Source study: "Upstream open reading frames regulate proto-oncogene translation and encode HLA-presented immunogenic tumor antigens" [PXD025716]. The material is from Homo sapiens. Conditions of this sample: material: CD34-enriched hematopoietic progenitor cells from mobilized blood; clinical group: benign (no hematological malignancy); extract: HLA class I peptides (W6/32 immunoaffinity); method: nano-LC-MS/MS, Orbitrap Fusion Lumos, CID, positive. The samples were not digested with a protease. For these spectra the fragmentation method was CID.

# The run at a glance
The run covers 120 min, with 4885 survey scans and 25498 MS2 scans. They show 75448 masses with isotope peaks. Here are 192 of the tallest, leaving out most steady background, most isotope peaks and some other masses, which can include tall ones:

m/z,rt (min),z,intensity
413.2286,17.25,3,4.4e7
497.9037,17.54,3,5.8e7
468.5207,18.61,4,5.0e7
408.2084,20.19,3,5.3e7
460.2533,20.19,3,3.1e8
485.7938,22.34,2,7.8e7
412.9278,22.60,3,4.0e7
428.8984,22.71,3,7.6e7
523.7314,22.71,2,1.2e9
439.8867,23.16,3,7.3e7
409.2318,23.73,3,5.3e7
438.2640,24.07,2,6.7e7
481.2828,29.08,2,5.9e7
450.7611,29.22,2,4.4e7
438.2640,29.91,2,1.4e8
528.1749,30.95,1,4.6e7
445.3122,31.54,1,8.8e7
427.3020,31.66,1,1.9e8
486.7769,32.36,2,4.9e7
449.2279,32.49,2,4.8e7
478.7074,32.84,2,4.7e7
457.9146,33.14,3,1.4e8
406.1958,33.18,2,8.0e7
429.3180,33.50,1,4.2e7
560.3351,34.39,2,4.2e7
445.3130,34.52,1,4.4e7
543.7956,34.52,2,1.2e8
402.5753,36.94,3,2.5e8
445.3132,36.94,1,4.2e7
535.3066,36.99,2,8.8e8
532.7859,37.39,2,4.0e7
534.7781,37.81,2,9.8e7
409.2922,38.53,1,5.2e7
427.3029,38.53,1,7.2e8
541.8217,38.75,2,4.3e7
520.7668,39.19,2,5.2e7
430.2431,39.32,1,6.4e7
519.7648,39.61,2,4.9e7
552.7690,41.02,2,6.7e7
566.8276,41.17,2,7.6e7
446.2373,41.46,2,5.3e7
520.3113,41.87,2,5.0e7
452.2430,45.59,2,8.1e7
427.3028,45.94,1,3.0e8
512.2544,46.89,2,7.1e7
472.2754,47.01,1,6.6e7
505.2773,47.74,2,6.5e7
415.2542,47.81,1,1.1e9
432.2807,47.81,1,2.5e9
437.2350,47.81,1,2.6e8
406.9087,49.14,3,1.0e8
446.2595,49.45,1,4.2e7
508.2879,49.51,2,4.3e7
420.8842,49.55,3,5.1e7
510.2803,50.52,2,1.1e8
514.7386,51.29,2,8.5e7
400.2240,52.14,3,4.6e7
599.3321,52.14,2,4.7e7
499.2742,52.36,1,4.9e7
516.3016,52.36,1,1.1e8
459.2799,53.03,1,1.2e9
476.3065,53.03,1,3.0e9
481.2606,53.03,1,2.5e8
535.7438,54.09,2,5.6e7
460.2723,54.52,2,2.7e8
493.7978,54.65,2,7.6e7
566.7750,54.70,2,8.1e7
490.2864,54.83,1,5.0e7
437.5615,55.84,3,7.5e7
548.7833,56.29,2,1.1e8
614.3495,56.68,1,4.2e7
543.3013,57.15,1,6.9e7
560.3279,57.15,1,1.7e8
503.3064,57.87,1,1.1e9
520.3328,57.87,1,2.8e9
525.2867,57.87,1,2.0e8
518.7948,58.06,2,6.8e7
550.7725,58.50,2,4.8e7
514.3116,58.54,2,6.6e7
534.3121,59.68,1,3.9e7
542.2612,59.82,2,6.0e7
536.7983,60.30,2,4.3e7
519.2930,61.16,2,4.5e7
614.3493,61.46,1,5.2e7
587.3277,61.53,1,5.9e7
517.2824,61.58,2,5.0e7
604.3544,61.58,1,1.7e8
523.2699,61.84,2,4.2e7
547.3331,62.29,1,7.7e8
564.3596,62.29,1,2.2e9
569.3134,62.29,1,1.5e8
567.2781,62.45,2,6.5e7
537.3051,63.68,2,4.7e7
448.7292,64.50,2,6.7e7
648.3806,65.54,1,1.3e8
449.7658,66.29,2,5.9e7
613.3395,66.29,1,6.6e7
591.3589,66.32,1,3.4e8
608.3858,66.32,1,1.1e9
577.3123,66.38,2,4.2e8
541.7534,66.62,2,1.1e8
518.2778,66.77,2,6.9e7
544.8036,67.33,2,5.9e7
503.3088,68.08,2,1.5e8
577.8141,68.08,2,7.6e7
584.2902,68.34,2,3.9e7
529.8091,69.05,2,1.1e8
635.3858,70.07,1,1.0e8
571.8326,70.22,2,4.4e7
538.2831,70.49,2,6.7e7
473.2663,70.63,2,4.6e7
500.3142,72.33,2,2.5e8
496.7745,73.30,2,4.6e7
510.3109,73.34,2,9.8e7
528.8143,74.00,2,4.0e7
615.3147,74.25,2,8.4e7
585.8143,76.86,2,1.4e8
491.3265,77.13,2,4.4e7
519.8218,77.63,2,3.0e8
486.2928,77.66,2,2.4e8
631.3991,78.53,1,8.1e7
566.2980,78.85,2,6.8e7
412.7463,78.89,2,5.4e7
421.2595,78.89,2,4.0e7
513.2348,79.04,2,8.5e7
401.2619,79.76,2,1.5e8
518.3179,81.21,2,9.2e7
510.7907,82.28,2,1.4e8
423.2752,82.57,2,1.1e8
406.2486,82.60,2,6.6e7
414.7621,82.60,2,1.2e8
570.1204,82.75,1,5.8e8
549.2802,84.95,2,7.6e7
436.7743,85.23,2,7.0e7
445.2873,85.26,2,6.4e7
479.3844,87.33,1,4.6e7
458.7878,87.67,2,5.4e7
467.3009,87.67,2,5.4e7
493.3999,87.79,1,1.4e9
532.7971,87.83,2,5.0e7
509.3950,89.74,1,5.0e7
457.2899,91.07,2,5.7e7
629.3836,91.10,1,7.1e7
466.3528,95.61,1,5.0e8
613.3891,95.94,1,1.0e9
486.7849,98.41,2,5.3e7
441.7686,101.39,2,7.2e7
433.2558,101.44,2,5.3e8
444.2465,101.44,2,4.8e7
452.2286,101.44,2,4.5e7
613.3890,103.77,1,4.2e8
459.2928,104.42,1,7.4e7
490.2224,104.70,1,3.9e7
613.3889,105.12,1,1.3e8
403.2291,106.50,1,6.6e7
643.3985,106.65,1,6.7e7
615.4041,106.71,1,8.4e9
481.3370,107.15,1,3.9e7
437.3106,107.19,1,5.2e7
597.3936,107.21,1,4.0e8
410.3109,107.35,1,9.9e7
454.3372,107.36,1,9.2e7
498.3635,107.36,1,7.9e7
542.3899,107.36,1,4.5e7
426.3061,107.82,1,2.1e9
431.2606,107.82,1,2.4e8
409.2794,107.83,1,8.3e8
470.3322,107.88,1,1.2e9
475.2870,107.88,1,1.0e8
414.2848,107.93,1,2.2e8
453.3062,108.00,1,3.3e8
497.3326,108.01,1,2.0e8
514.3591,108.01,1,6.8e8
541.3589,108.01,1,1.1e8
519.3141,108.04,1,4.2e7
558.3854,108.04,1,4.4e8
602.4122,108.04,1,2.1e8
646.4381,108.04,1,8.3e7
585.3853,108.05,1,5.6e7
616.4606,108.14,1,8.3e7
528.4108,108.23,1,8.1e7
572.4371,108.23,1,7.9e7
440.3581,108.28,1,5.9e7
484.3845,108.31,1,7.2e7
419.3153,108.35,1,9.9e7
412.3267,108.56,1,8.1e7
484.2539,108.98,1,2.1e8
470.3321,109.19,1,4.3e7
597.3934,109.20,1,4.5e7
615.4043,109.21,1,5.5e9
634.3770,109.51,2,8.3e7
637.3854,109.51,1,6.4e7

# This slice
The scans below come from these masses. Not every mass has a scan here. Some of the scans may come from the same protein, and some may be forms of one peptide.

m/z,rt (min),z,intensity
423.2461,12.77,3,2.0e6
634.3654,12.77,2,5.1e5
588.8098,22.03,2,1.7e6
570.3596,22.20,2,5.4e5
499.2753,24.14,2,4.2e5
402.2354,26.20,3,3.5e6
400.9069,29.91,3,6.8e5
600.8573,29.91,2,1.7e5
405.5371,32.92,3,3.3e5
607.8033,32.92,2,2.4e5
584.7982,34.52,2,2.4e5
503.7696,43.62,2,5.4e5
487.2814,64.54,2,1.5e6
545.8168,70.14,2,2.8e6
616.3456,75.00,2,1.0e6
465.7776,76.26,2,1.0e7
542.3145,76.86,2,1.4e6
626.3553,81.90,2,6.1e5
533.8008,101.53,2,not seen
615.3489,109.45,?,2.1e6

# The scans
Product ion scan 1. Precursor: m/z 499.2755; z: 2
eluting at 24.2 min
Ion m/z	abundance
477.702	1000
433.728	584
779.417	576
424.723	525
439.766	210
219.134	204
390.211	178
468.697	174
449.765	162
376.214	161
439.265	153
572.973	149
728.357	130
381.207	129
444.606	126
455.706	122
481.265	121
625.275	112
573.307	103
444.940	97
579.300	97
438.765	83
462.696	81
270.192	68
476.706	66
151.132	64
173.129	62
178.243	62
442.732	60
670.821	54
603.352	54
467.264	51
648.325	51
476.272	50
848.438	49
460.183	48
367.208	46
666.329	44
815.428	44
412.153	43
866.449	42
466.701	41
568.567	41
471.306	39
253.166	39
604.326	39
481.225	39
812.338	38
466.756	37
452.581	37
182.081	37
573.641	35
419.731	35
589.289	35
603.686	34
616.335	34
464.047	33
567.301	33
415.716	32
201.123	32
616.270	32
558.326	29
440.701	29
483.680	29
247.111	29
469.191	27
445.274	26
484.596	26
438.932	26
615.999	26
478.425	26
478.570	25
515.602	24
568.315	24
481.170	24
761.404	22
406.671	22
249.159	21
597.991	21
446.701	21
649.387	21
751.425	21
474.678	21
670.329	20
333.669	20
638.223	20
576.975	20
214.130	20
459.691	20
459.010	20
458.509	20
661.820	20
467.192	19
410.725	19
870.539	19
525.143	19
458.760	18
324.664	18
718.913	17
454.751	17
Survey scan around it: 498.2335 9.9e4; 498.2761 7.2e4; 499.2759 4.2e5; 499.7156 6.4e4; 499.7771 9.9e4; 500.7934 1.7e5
Possible identities:
  IRHGDSISI | 99%
What each peak is: 201.123 [y2-H2O] | 219.134 [y2] | 253.166 [b2-NH3] | 270.192 [b2] | 324.664 [b6-H2O²⁺] | 333.669 [b6²⁺] | 381.207 [b7-H2O²⁺] | 390.211 [b7²⁺] | 424.723 [b8-H2O²⁺] | 433.728 [b8²⁺] | 442.732 [y8²⁺] | 579.300 [b5] | 648.325 [b6-H2O] | 666.329 [b6] | 728.357 [y7] | 751.425 [a7] | 761.404 [b7-H2O] | 779.417 [b7] | 848.438 [b8-H2O] | 866.449 [b8]

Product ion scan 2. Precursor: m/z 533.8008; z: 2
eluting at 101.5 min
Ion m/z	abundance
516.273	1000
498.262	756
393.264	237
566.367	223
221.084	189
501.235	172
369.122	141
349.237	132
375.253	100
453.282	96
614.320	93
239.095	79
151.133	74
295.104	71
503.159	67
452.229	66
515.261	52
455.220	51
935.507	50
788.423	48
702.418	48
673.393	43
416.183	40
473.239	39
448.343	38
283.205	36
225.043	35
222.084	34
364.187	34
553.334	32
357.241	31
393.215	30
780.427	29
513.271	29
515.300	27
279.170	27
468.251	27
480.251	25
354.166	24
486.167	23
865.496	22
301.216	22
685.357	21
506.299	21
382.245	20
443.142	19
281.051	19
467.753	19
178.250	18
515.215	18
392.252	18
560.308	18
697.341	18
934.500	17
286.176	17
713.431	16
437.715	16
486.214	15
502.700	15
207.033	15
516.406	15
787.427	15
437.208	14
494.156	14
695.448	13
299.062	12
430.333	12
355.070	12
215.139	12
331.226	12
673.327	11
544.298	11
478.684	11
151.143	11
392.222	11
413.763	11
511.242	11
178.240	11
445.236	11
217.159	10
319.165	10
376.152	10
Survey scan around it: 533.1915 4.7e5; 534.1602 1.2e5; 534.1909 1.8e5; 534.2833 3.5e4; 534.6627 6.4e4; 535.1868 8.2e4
Possible identities:
  [Gln->pyro-Glu]-QELFLAHIL | 99%
What each peak is: 354.166 [b3] | 382.245 [y3] | 413.763 [y7²⁺] | 453.282 [y4] | 468.251 [b8²⁺] | 473.239 [a4] | 501.235 [b4] | 566.367 [y5] | 614.320 [b5] | 685.357 [b6] | 713.431 [y6] | 935.507 [b8]

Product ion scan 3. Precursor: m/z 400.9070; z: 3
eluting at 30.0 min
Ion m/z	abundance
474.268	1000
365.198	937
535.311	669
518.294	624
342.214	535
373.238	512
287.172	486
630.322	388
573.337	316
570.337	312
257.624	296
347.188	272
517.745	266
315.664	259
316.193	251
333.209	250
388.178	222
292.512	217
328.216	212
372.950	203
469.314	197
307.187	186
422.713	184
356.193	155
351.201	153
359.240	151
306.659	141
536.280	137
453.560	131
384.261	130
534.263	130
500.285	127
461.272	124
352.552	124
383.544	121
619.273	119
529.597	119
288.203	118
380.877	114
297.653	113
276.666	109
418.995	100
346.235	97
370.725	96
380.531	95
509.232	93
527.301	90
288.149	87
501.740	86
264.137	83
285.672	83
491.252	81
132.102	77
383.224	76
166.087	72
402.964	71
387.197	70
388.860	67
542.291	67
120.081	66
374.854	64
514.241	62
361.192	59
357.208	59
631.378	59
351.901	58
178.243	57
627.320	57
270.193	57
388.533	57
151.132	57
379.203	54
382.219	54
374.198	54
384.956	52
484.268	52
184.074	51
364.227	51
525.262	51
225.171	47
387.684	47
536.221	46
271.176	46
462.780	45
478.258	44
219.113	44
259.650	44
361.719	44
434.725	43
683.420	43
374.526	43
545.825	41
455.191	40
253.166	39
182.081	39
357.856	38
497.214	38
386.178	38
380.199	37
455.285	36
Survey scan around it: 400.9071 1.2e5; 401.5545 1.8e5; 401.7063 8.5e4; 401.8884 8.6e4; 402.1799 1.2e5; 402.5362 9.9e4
Possible identities:
  GRVGTVIGSNKL | 90%
What each peak is: 132.102 [y1] | 259.650 [y5²⁺] | 276.666 [b6-H2O²⁺] | 285.672 [b6²⁺] | 307.187 [y6-H2O²⁺] | 316.193 [y6²⁺] | 333.209 [b7-H2O²⁺] | 342.214 [b7²⁺] | 361.719 [b8-H2O²⁺] | 370.725 [b8²⁺] | 387.197 [internal GSNK] | 461.272 [y4] | 500.285 [y5-H2O] | 518.294 [y5] | 535.311 [b11²⁺] | 570.337 [b6] | 631.378 [y6] | 683.420 [b7]
Probably mixed in: GRVSTEVDARL, 3+, precursor 401.55. Ions: 288.203 [y2] | 359.240 [y3] | 474.268 [y4] | 573.337 [y5] | 630.322 [b6]

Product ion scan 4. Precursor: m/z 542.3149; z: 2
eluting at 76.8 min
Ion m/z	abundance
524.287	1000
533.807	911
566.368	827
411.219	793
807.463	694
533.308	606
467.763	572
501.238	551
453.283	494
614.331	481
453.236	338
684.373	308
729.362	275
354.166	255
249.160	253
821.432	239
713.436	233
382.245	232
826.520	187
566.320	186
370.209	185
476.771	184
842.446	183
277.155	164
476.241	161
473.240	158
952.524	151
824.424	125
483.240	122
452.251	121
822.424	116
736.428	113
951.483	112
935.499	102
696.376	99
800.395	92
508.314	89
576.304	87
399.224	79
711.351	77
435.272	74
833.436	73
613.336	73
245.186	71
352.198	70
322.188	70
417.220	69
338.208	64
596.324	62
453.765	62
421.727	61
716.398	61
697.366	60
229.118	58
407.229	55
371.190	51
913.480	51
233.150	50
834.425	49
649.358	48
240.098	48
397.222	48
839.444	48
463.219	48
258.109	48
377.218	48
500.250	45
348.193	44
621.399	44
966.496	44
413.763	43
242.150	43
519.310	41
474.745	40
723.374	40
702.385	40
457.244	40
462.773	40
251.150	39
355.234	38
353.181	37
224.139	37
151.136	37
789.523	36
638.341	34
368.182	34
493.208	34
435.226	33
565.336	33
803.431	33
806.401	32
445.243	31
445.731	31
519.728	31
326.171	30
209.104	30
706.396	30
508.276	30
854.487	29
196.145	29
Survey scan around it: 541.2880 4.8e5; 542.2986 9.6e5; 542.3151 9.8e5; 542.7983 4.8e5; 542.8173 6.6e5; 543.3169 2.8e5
Against scan 2, the neutral mass is about 17.03 Da heavier. The peaks in common include scan 2's y3, y4, y5, y6 and y7²⁺. Shifted by that mass, divided by the ion's charge: scan 2's b3 to 371.190, b6 to 702.385, b8 to 952.524, b8²⁺ to 476.771.
Possible identities:
  QELFLAHIL | 99%
What each peak is: 209.104 [internal AH] | 240.098 [b2-H2O] | 245.186 [y2] | 251.150 [internal HI] | 258.109 [b2] | 322.188 [internal LAH] | 353.181 [b3-H2O] | 354.166 [b3-NH3] | 371.190 [b3] | 382.245 [y3] | 411.219 [b7-H2O²⁺] | 413.763 [y7²⁺] | 435.272 [y4-H2O] | 453.283 [y4] | 467.763 [b8-H2O²⁺] | 476.771 [b8²⁺] | 500.250 [b4-H2O] | 501.238 [b4-NH3] | 533.308 [precursor-H2O²⁺] | 566.368 [y5] | 613.336 [b5-H2O] | 684.373 [b6-H2O] | 702.385 [b6] | 713.436 [y6] | 821.432 [b7-H2O] | 826.520 [y7] | 839.444 [b7] | 935.499 [b8-NH3] | 952.524 [b8]
Probably mixed in: YLADIFTKL, 2+, precursor 542.31. Ions: 277.155 [b2] | 348.193 [b3] | 463.219 [b4] | 508.314 [y4] | 576.304 [b5] | 621.399 [y5] | 723.374 [b6] | 736.428 [y6] | 807.463 [y7] | 824.424 [b7]

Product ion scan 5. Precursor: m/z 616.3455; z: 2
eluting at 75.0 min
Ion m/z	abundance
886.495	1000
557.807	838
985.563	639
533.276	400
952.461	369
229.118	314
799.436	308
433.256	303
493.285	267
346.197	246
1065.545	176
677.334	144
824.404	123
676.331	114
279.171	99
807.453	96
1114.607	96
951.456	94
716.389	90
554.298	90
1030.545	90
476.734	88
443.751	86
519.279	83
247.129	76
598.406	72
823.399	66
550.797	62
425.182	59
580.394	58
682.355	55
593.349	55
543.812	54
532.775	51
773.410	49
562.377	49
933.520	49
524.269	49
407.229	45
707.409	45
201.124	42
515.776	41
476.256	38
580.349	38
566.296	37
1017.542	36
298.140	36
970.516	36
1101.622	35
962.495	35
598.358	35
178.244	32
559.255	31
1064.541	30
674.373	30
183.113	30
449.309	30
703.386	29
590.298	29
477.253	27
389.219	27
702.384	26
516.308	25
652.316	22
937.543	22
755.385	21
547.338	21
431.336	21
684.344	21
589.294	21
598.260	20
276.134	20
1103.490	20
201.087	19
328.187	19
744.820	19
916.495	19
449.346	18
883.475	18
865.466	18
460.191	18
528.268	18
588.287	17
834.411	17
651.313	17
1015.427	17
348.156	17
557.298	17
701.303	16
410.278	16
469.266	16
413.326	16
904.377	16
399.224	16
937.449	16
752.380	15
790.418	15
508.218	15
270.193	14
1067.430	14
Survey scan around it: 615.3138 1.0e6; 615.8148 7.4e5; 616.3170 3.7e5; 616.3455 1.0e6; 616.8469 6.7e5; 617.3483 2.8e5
Possible identities:
  RLYPWGIVEV | 99%
What each peak is: 229.118 [y2-H2O] | 247.129 [y2] | 270.193 [b2] | 328.187 [y3-H2O] | 346.197 [y3] | 399.224 [internal GIVE] | 433.256 [b3] | 443.751 [b7²⁺] | 493.285 [b8²⁺] | 516.308 [y5] | 557.807 [b9²⁺] | 682.355 [internal PWGIVE] | 702.384 [y6] | 716.389 [b5] | 773.410 [b6] | 799.436 [y7] | 886.495 [b7] | 962.495 [y8] | 985.563 [b8] | 1114.607 [b9]
Probably mixed in: AEFKEAFQLF, 2+, precursor 615.31. Ions: 201.087 [b2] | 279.171 [y2] | 348.156 [b3] | 407.229 [y3] | 554.298 [y4] | 676.331 [b6] | 823.399 [b7] | 951.456 [b8] | 1064.541 [b9]

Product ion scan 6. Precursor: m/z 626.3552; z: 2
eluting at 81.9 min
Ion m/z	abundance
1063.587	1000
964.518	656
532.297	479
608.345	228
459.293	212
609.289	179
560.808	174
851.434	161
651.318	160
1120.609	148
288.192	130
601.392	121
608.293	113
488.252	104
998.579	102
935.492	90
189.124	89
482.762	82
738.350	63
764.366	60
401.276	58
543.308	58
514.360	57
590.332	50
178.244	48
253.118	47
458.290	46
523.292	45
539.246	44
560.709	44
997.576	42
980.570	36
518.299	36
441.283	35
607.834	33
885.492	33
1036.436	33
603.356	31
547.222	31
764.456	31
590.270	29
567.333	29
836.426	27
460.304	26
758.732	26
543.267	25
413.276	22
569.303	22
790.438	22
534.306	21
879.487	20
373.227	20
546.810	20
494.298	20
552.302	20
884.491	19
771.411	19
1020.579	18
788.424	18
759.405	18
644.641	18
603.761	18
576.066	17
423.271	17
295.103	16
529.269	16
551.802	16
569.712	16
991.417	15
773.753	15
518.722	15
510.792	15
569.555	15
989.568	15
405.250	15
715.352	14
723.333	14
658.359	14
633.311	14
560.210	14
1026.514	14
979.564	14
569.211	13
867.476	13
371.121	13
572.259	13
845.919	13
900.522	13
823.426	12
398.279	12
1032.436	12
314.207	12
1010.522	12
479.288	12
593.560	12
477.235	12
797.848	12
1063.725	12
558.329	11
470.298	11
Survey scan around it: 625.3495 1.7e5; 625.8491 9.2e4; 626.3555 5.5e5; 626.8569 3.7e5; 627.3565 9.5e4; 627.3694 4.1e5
Possible identities:
  KLMDYSLLVGI | 50%
  KIMDYSLLVGI | 50%
The sequence fits with Ile and with Leu.
What each peak is (top candidate): 189.124 [y2] | 288.192 [y3] | 314.207 [internal SLL] | 373.227 [b3] | 401.276 [y4] | 413.276 [internal SLLV] | 482.762 [b8²⁺] | 488.252 [b4] | 514.360 [y5] | 523.292 [b9-H2O²⁺] | 532.297 [b9²⁺] | 551.802 [b10-H2O²⁺] | 552.302 [b10-H2O²⁺+i] | 560.808 [b10²⁺] | 601.392 [y6] | 633.311 [b5-H2O] | 651.318 [b5] | 738.350 [b6] | 764.456 [y7] | 851.434 [b7] | 879.487 [y8] | 964.518 [b8] | 1010.522 [y9] | 1063.587 [b9] | 1120.609 [b10]

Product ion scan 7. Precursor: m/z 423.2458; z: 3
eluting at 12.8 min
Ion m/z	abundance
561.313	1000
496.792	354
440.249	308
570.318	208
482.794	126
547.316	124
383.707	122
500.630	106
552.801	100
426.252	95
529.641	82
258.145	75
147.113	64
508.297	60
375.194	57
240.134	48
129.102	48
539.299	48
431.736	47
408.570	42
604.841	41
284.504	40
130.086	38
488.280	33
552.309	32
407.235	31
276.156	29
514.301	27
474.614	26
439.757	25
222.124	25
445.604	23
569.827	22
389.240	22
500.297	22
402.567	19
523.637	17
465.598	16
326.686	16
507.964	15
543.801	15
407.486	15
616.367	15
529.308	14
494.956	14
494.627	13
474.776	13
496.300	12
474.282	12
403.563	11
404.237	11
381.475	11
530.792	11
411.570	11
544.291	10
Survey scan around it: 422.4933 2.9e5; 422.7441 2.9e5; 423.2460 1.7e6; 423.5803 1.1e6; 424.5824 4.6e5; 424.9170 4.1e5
Possible identities:
  RRTTHNIIEK | 99%
What each peak is: 129.102 [y1-H2O] | 130.086 [y1-NH3] | 147.113 [y1] | 258.145 [y2-H2O] | 276.156 [y2] | 326.686 [b5²⁺] | 375.194 [b6-NH3²⁺] | 383.707 [b6²⁺] | 389.240 [y3] | 431.736 [b7-NH3²⁺] | 440.249 [b7²⁺] | 488.280 [b8-NH3²⁺] | 496.792 [b8²⁺] | 552.309 [b9-H2O²⁺] | 552.801 [b9-NH3²⁺] | 561.313 [b9²⁺] | 616.367 [y5]

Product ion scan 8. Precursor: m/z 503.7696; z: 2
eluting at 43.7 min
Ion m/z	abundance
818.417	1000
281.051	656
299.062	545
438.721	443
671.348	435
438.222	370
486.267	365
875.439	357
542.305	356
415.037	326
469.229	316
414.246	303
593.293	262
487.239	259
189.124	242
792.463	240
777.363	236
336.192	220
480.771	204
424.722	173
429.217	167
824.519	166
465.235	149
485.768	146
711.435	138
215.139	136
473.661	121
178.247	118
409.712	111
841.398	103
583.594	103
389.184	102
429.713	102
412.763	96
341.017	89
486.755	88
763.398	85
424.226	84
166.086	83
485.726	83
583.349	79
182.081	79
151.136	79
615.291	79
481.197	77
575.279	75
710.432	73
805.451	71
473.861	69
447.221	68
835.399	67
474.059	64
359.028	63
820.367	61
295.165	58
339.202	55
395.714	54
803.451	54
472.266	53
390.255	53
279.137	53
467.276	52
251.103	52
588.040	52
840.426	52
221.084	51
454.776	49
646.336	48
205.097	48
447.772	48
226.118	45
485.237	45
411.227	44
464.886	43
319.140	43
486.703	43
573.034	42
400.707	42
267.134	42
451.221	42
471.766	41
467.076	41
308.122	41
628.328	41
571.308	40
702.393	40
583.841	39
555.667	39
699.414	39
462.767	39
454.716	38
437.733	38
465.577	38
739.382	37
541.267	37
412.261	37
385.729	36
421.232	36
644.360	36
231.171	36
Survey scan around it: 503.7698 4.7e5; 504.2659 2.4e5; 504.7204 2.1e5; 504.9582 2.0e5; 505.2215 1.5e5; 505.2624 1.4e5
Possible identities:
  SRAVQEFGL | 99%
What each peak is: 189.124 [y2] | 336.192 [y3] | 400.707 [b7-H2O²⁺] | 409.712 [b7²⁺] | 414.246 [b4] | 429.217 [b8-H2O²⁺] | 429.713 [b8-NH3²⁺] | 438.222 [b8²⁺] | 447.221 [y4-H2O] | 465.235 [y4] | 542.305 [b5] | 575.279 [y5-H2O] | 593.293 [y5] | 671.348 [b6] | 763.398 [y7] | 818.417 [b7] | 875.439 [b8]

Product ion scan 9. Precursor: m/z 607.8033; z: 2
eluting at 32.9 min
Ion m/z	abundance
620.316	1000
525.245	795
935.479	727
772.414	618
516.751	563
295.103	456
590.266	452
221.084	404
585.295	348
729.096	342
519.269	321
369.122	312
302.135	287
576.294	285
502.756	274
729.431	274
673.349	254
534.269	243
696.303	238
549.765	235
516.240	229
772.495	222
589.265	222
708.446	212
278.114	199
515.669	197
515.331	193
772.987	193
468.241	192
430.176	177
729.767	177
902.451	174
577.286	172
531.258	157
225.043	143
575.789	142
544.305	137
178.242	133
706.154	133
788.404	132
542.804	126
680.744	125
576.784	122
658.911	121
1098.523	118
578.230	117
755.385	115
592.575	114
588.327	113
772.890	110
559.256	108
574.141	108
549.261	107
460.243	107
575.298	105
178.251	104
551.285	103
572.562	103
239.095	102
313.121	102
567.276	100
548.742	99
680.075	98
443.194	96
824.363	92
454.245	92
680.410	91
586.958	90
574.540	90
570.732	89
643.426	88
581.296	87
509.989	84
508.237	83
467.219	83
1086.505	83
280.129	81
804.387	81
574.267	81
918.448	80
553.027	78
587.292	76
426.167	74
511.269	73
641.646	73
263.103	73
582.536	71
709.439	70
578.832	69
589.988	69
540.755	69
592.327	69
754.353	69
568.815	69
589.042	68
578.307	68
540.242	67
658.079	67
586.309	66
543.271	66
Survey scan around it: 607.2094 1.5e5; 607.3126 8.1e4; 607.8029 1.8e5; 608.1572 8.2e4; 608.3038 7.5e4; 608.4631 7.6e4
Possible identities:
  KRMQEVYNF | 99%
What each peak is: 263.103 [y2-NH3] | 280.129 [y2] | 426.167 [y3-NH3] | 443.194 [y3] | 468.241 [b7²⁺] | 516.751 [b8-NH3²⁺] | 544.305 [b4] | 673.349 [b5] | 755.385 [b6-NH3] | 772.414 [b6] | 918.448 [b7-NH3] | 935.479 [b7] | 1086.505 [y8]

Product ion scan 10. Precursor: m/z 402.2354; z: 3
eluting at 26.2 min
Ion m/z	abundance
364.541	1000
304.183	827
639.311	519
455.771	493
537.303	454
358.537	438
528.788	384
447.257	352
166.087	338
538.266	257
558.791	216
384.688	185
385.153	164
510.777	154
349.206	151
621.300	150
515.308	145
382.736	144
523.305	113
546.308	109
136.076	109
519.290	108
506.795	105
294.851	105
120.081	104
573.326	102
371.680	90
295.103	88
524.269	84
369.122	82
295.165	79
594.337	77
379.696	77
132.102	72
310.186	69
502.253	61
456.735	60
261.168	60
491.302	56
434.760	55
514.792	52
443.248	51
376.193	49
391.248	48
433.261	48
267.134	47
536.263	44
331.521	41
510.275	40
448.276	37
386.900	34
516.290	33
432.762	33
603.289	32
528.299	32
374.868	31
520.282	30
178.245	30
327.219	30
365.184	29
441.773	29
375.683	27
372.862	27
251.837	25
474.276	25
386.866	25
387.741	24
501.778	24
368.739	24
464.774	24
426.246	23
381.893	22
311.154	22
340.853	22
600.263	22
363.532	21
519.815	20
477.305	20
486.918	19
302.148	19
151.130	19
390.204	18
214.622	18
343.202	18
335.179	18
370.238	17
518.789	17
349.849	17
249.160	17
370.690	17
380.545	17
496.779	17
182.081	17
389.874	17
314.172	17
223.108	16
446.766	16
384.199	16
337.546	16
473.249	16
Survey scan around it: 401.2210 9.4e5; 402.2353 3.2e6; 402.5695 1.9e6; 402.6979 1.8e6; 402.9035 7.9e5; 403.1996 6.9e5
Possible identities:
  RRRALQEYL | 95%
What each peak is: 132.102 [y1] | 136.076 [immonium Y] | 295.165 [y2] | 327.219 [b5²⁺] | 382.736 [b6-NH3²⁺] | 391.248 [b6²⁺] | 446.766 [b7-H2O²⁺] | 447.257 [b7-NH3²⁺] | 455.771 [b7²⁺] | 516.290 [y8-NH3²⁺] | 528.299 [b8-H2O²⁺] | 528.788 [b8-NH3²⁺] | 537.303 [b8²⁺]

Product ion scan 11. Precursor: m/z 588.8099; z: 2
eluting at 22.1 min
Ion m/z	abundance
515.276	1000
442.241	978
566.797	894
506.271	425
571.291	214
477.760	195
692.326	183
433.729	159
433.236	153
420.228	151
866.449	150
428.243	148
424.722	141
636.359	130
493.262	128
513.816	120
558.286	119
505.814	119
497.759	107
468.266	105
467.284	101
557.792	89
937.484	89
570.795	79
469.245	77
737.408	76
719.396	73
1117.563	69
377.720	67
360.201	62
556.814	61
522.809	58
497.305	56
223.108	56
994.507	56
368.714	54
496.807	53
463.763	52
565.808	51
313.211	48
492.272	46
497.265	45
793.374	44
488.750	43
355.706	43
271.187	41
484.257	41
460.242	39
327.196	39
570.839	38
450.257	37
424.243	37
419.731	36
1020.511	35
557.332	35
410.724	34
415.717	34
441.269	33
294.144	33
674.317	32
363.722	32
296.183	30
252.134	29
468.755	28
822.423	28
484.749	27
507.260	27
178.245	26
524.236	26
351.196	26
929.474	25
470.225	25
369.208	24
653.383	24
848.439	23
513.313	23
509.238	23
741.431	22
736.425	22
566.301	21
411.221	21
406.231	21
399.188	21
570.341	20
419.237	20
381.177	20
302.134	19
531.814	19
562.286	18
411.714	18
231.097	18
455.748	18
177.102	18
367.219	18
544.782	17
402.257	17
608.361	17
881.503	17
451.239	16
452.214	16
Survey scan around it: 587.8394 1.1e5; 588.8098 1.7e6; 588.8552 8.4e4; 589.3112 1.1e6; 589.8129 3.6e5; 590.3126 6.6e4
Possible identities:
  RRATPATEAGF | 99%
What each peak is: 223.108 [y2] | 231.097 [internal TE] | 294.144 [y3] | 296.183 [b2-NH3] | 302.134 [internal ATE] | 313.211 [b2] | 327.196 [b6²⁺] | 367.219 [b3-NH3] | 368.714 [b7-H2O²⁺] | 369.208 [b7-NH3²⁺] | 377.720 [b7²⁺] | 399.188 [internal PATE] | 433.236 [b8-H2O²⁺] | 433.729 [b8-NH3²⁺] | 442.241 [b8²⁺] | 467.284 [b4-H2O] | 468.266 [b4-NH3] | 468.755 [b9-H2O²⁺] | 469.245 [b9-NH3²⁺] | 470.225 [internal PATEA] | 477.760 [b9²⁺] | 497.265 [b10-H2O²⁺] | 497.759 [b10-NH3²⁺] | 506.271 [b10²⁺] | 524.236 [y5] | 636.359 [b6-NH3] | 653.383 [b6] | 674.317 [y7-H2O] | 692.326 [y7] | 736.425 [b7-H2O] | 737.408 [b7-NH3] | 793.374 [y8] | 866.449 [b8-NH3] | 937.484 [b9-NH3] | 994.507 [b10-NH3] | 1020.511 [y10]

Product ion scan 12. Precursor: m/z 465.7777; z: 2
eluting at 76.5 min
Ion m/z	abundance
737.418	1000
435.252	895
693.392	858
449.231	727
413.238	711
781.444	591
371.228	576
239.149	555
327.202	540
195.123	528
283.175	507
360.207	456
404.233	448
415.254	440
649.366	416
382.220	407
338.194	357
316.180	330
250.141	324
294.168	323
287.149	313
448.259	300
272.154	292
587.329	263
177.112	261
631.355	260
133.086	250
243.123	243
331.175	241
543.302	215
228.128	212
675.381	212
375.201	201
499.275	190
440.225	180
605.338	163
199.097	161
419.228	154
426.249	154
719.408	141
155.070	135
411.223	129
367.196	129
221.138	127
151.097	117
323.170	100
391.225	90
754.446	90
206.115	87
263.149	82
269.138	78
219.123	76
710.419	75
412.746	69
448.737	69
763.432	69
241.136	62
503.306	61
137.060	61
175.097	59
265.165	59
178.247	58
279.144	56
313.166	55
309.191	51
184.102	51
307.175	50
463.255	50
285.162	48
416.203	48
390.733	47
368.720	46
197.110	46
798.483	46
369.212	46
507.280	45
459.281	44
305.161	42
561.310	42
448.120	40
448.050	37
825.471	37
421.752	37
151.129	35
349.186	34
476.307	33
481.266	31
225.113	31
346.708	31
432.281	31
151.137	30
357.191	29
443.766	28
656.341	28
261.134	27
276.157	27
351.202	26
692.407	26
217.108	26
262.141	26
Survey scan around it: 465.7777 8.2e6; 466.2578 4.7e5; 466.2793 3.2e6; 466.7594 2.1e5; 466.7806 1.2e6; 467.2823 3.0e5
Possible identities: unknown

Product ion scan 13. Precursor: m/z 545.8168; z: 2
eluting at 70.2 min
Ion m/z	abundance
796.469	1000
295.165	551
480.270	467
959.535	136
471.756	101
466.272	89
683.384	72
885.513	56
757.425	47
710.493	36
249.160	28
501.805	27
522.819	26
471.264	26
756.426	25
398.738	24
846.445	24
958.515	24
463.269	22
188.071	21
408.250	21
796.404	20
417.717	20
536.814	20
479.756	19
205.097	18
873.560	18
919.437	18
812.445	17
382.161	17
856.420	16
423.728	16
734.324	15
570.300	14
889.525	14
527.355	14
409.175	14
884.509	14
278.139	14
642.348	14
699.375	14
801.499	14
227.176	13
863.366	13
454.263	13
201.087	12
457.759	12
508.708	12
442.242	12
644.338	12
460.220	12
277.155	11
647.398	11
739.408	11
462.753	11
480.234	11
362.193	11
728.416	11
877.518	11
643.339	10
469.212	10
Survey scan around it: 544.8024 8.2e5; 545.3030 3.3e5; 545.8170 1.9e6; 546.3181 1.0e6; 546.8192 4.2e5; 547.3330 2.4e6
Possible identities:
  GRLDQLIYI | 99%
What each peak is: 227.176 [internal LI] | 277.155 [y2-H2O] | 295.165 [y2] | 398.738 [b7²⁺] | 408.250 [y3] | 442.242 [b4] | 471.264 [b8-H2O²⁺] | 471.756 [b8-NH3²⁺] | 480.270 [b8²⁺] | 536.814 [precursor-H2O²⁺] | 570.300 [b5] | 683.384 [b6] | 796.469 [b7] | 959.535 [b8]

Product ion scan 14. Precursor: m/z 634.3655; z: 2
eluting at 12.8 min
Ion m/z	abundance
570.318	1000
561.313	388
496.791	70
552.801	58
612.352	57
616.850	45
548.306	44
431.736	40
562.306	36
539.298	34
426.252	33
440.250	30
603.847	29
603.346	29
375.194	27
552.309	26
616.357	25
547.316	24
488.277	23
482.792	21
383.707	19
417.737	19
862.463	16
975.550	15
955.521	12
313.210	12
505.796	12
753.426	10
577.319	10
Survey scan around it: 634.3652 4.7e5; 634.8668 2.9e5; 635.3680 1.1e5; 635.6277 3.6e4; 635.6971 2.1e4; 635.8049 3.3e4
The same neutral mass as scan 7, at another charge and at about the same time. Shared peaks include that scan's b6²⁺, b7²⁺, b8²⁺ and b9²⁺.
Possible identities:
  RRTTHNIIEK | 99%
What each peak is: 313.210 [b2] | 375.194 [b6-NH3²⁺] | 383.707 [b6²⁺] | 431.736 [b7-NH3²⁺] | 440.250 [b7²⁺] | 488.277 [b8-NH3²⁺] | 496.791 [b8²⁺] | 552.309 [b9-H2O²⁺] | 552.801 [b9-NH3²⁺] | 561.313 [b9²⁺] | 753.426 [y6] | 862.463 [b7-NH3] | 955.521 [y8] | 975.550 [b8-NH3]

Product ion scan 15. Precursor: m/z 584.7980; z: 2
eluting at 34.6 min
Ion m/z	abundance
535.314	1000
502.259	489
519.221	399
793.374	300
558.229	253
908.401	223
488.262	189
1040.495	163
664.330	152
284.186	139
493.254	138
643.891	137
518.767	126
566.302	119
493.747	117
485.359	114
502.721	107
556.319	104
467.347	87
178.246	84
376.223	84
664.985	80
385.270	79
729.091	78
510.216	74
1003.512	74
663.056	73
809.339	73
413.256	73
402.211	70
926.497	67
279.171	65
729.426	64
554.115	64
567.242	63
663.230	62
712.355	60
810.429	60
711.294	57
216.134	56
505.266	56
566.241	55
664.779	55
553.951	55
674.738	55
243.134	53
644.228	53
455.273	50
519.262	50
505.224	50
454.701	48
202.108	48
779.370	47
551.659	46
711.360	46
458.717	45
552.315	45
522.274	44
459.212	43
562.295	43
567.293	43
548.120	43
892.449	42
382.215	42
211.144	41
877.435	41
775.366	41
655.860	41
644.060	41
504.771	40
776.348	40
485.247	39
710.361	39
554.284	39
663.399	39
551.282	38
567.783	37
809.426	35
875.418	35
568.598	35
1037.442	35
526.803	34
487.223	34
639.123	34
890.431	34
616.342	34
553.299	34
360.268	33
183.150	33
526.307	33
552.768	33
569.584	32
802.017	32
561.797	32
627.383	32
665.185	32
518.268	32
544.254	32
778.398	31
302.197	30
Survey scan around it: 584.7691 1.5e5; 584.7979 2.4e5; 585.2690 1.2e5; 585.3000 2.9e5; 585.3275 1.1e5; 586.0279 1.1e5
Possible identities:
  KYKEDEPLF | 99%
What each peak is: 279.171 [y2] | 376.223 [y3] | 493.254 [b8-H2O²⁺] | 493.747 [b8-NH3²⁺] | 502.259 [b8²⁺] | 505.266 [y4] | 664.330 [b5] | 775.366 [b6-H2O] | 776.348 [b6-NH3] | 793.374 [b6] | 877.435 [y7] | 890.431 [b7] | 1003.512 [b8] | 1040.495 [y8]

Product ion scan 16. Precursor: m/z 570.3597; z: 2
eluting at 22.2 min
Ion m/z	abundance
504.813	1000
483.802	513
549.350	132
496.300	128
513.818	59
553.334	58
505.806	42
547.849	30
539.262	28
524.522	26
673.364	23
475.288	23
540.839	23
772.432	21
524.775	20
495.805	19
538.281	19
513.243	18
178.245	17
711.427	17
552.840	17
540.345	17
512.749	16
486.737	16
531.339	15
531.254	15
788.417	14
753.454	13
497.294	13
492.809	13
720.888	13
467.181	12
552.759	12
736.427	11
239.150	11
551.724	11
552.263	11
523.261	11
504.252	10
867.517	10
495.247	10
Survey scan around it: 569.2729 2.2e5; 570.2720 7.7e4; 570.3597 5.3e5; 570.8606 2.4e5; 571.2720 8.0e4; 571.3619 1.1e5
Possible identities:
  VRNNLRVRL | 90%
What each peak is: 239.150 [b2-NH3] | 495.805 [b8-H2O²⁺] | 496.300 [b8-NH3²⁺] | 504.813 [b8²⁺] | 736.427 [b6-NH3] | 753.454 [b6] | 867.517 [y7-NH3]

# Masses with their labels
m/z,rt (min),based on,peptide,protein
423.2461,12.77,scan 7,RRTTHNIIEK,SREBF2
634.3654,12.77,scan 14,RRTTHNIIEK,SREBF2
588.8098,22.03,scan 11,RRATPATEAGF,SREBF2
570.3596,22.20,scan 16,VRNNLRVRL,VCP
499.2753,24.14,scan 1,IRHGDSISI,NADK
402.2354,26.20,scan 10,RRRALQEYL,SNX20
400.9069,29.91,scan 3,GRVGTVIGSNKL,PARP1
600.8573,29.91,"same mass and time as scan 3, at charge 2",GRVGTVIGSNKL,PARP1
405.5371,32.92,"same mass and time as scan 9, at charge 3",KRMQEVYNF,LTA4H
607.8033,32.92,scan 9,KRMQEVYNF,LTA4H
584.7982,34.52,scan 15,KYKEDEPLF,AZIN1
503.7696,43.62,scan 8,SRAVQEFGL,PRELID1
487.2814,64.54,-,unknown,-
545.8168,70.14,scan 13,GRLDQLIYI,VCP
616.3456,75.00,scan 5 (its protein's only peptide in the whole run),RLYPWGIVEV,SEPTIN4 (or a close relative) (rests on one peptide)
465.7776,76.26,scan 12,unknown,-
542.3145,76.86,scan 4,QELFLAHIL,PARP1
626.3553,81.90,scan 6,KLMDYSLLVGI (I or L uncertain),PIP4K2A (or a close relative)
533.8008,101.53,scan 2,[Gln->pyro-Glu]-QELFLAHIL,PARP1
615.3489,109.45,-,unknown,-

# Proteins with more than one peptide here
- Scans 2, 3 and 4: 2 peptides of Poly [ADP-ribose] polymerase 1 (PARP1, P09874). These scans cover residues 470-478 and 590-601 of its 1014 residues.
- Scans 7, 11 and 14: 2 peptides of Sterol regulatory element-binding protein 2 (SREBF2, Q12772). These scans cover residues 331-340 and 645-655 of its 1141 residues.
- Scans 13 and 16: 2 peptides of Transitional endoplasmic reticulum ATPase (VCP, P55072). These scans cover residues 88-96 and 637-645 of its 806 residues.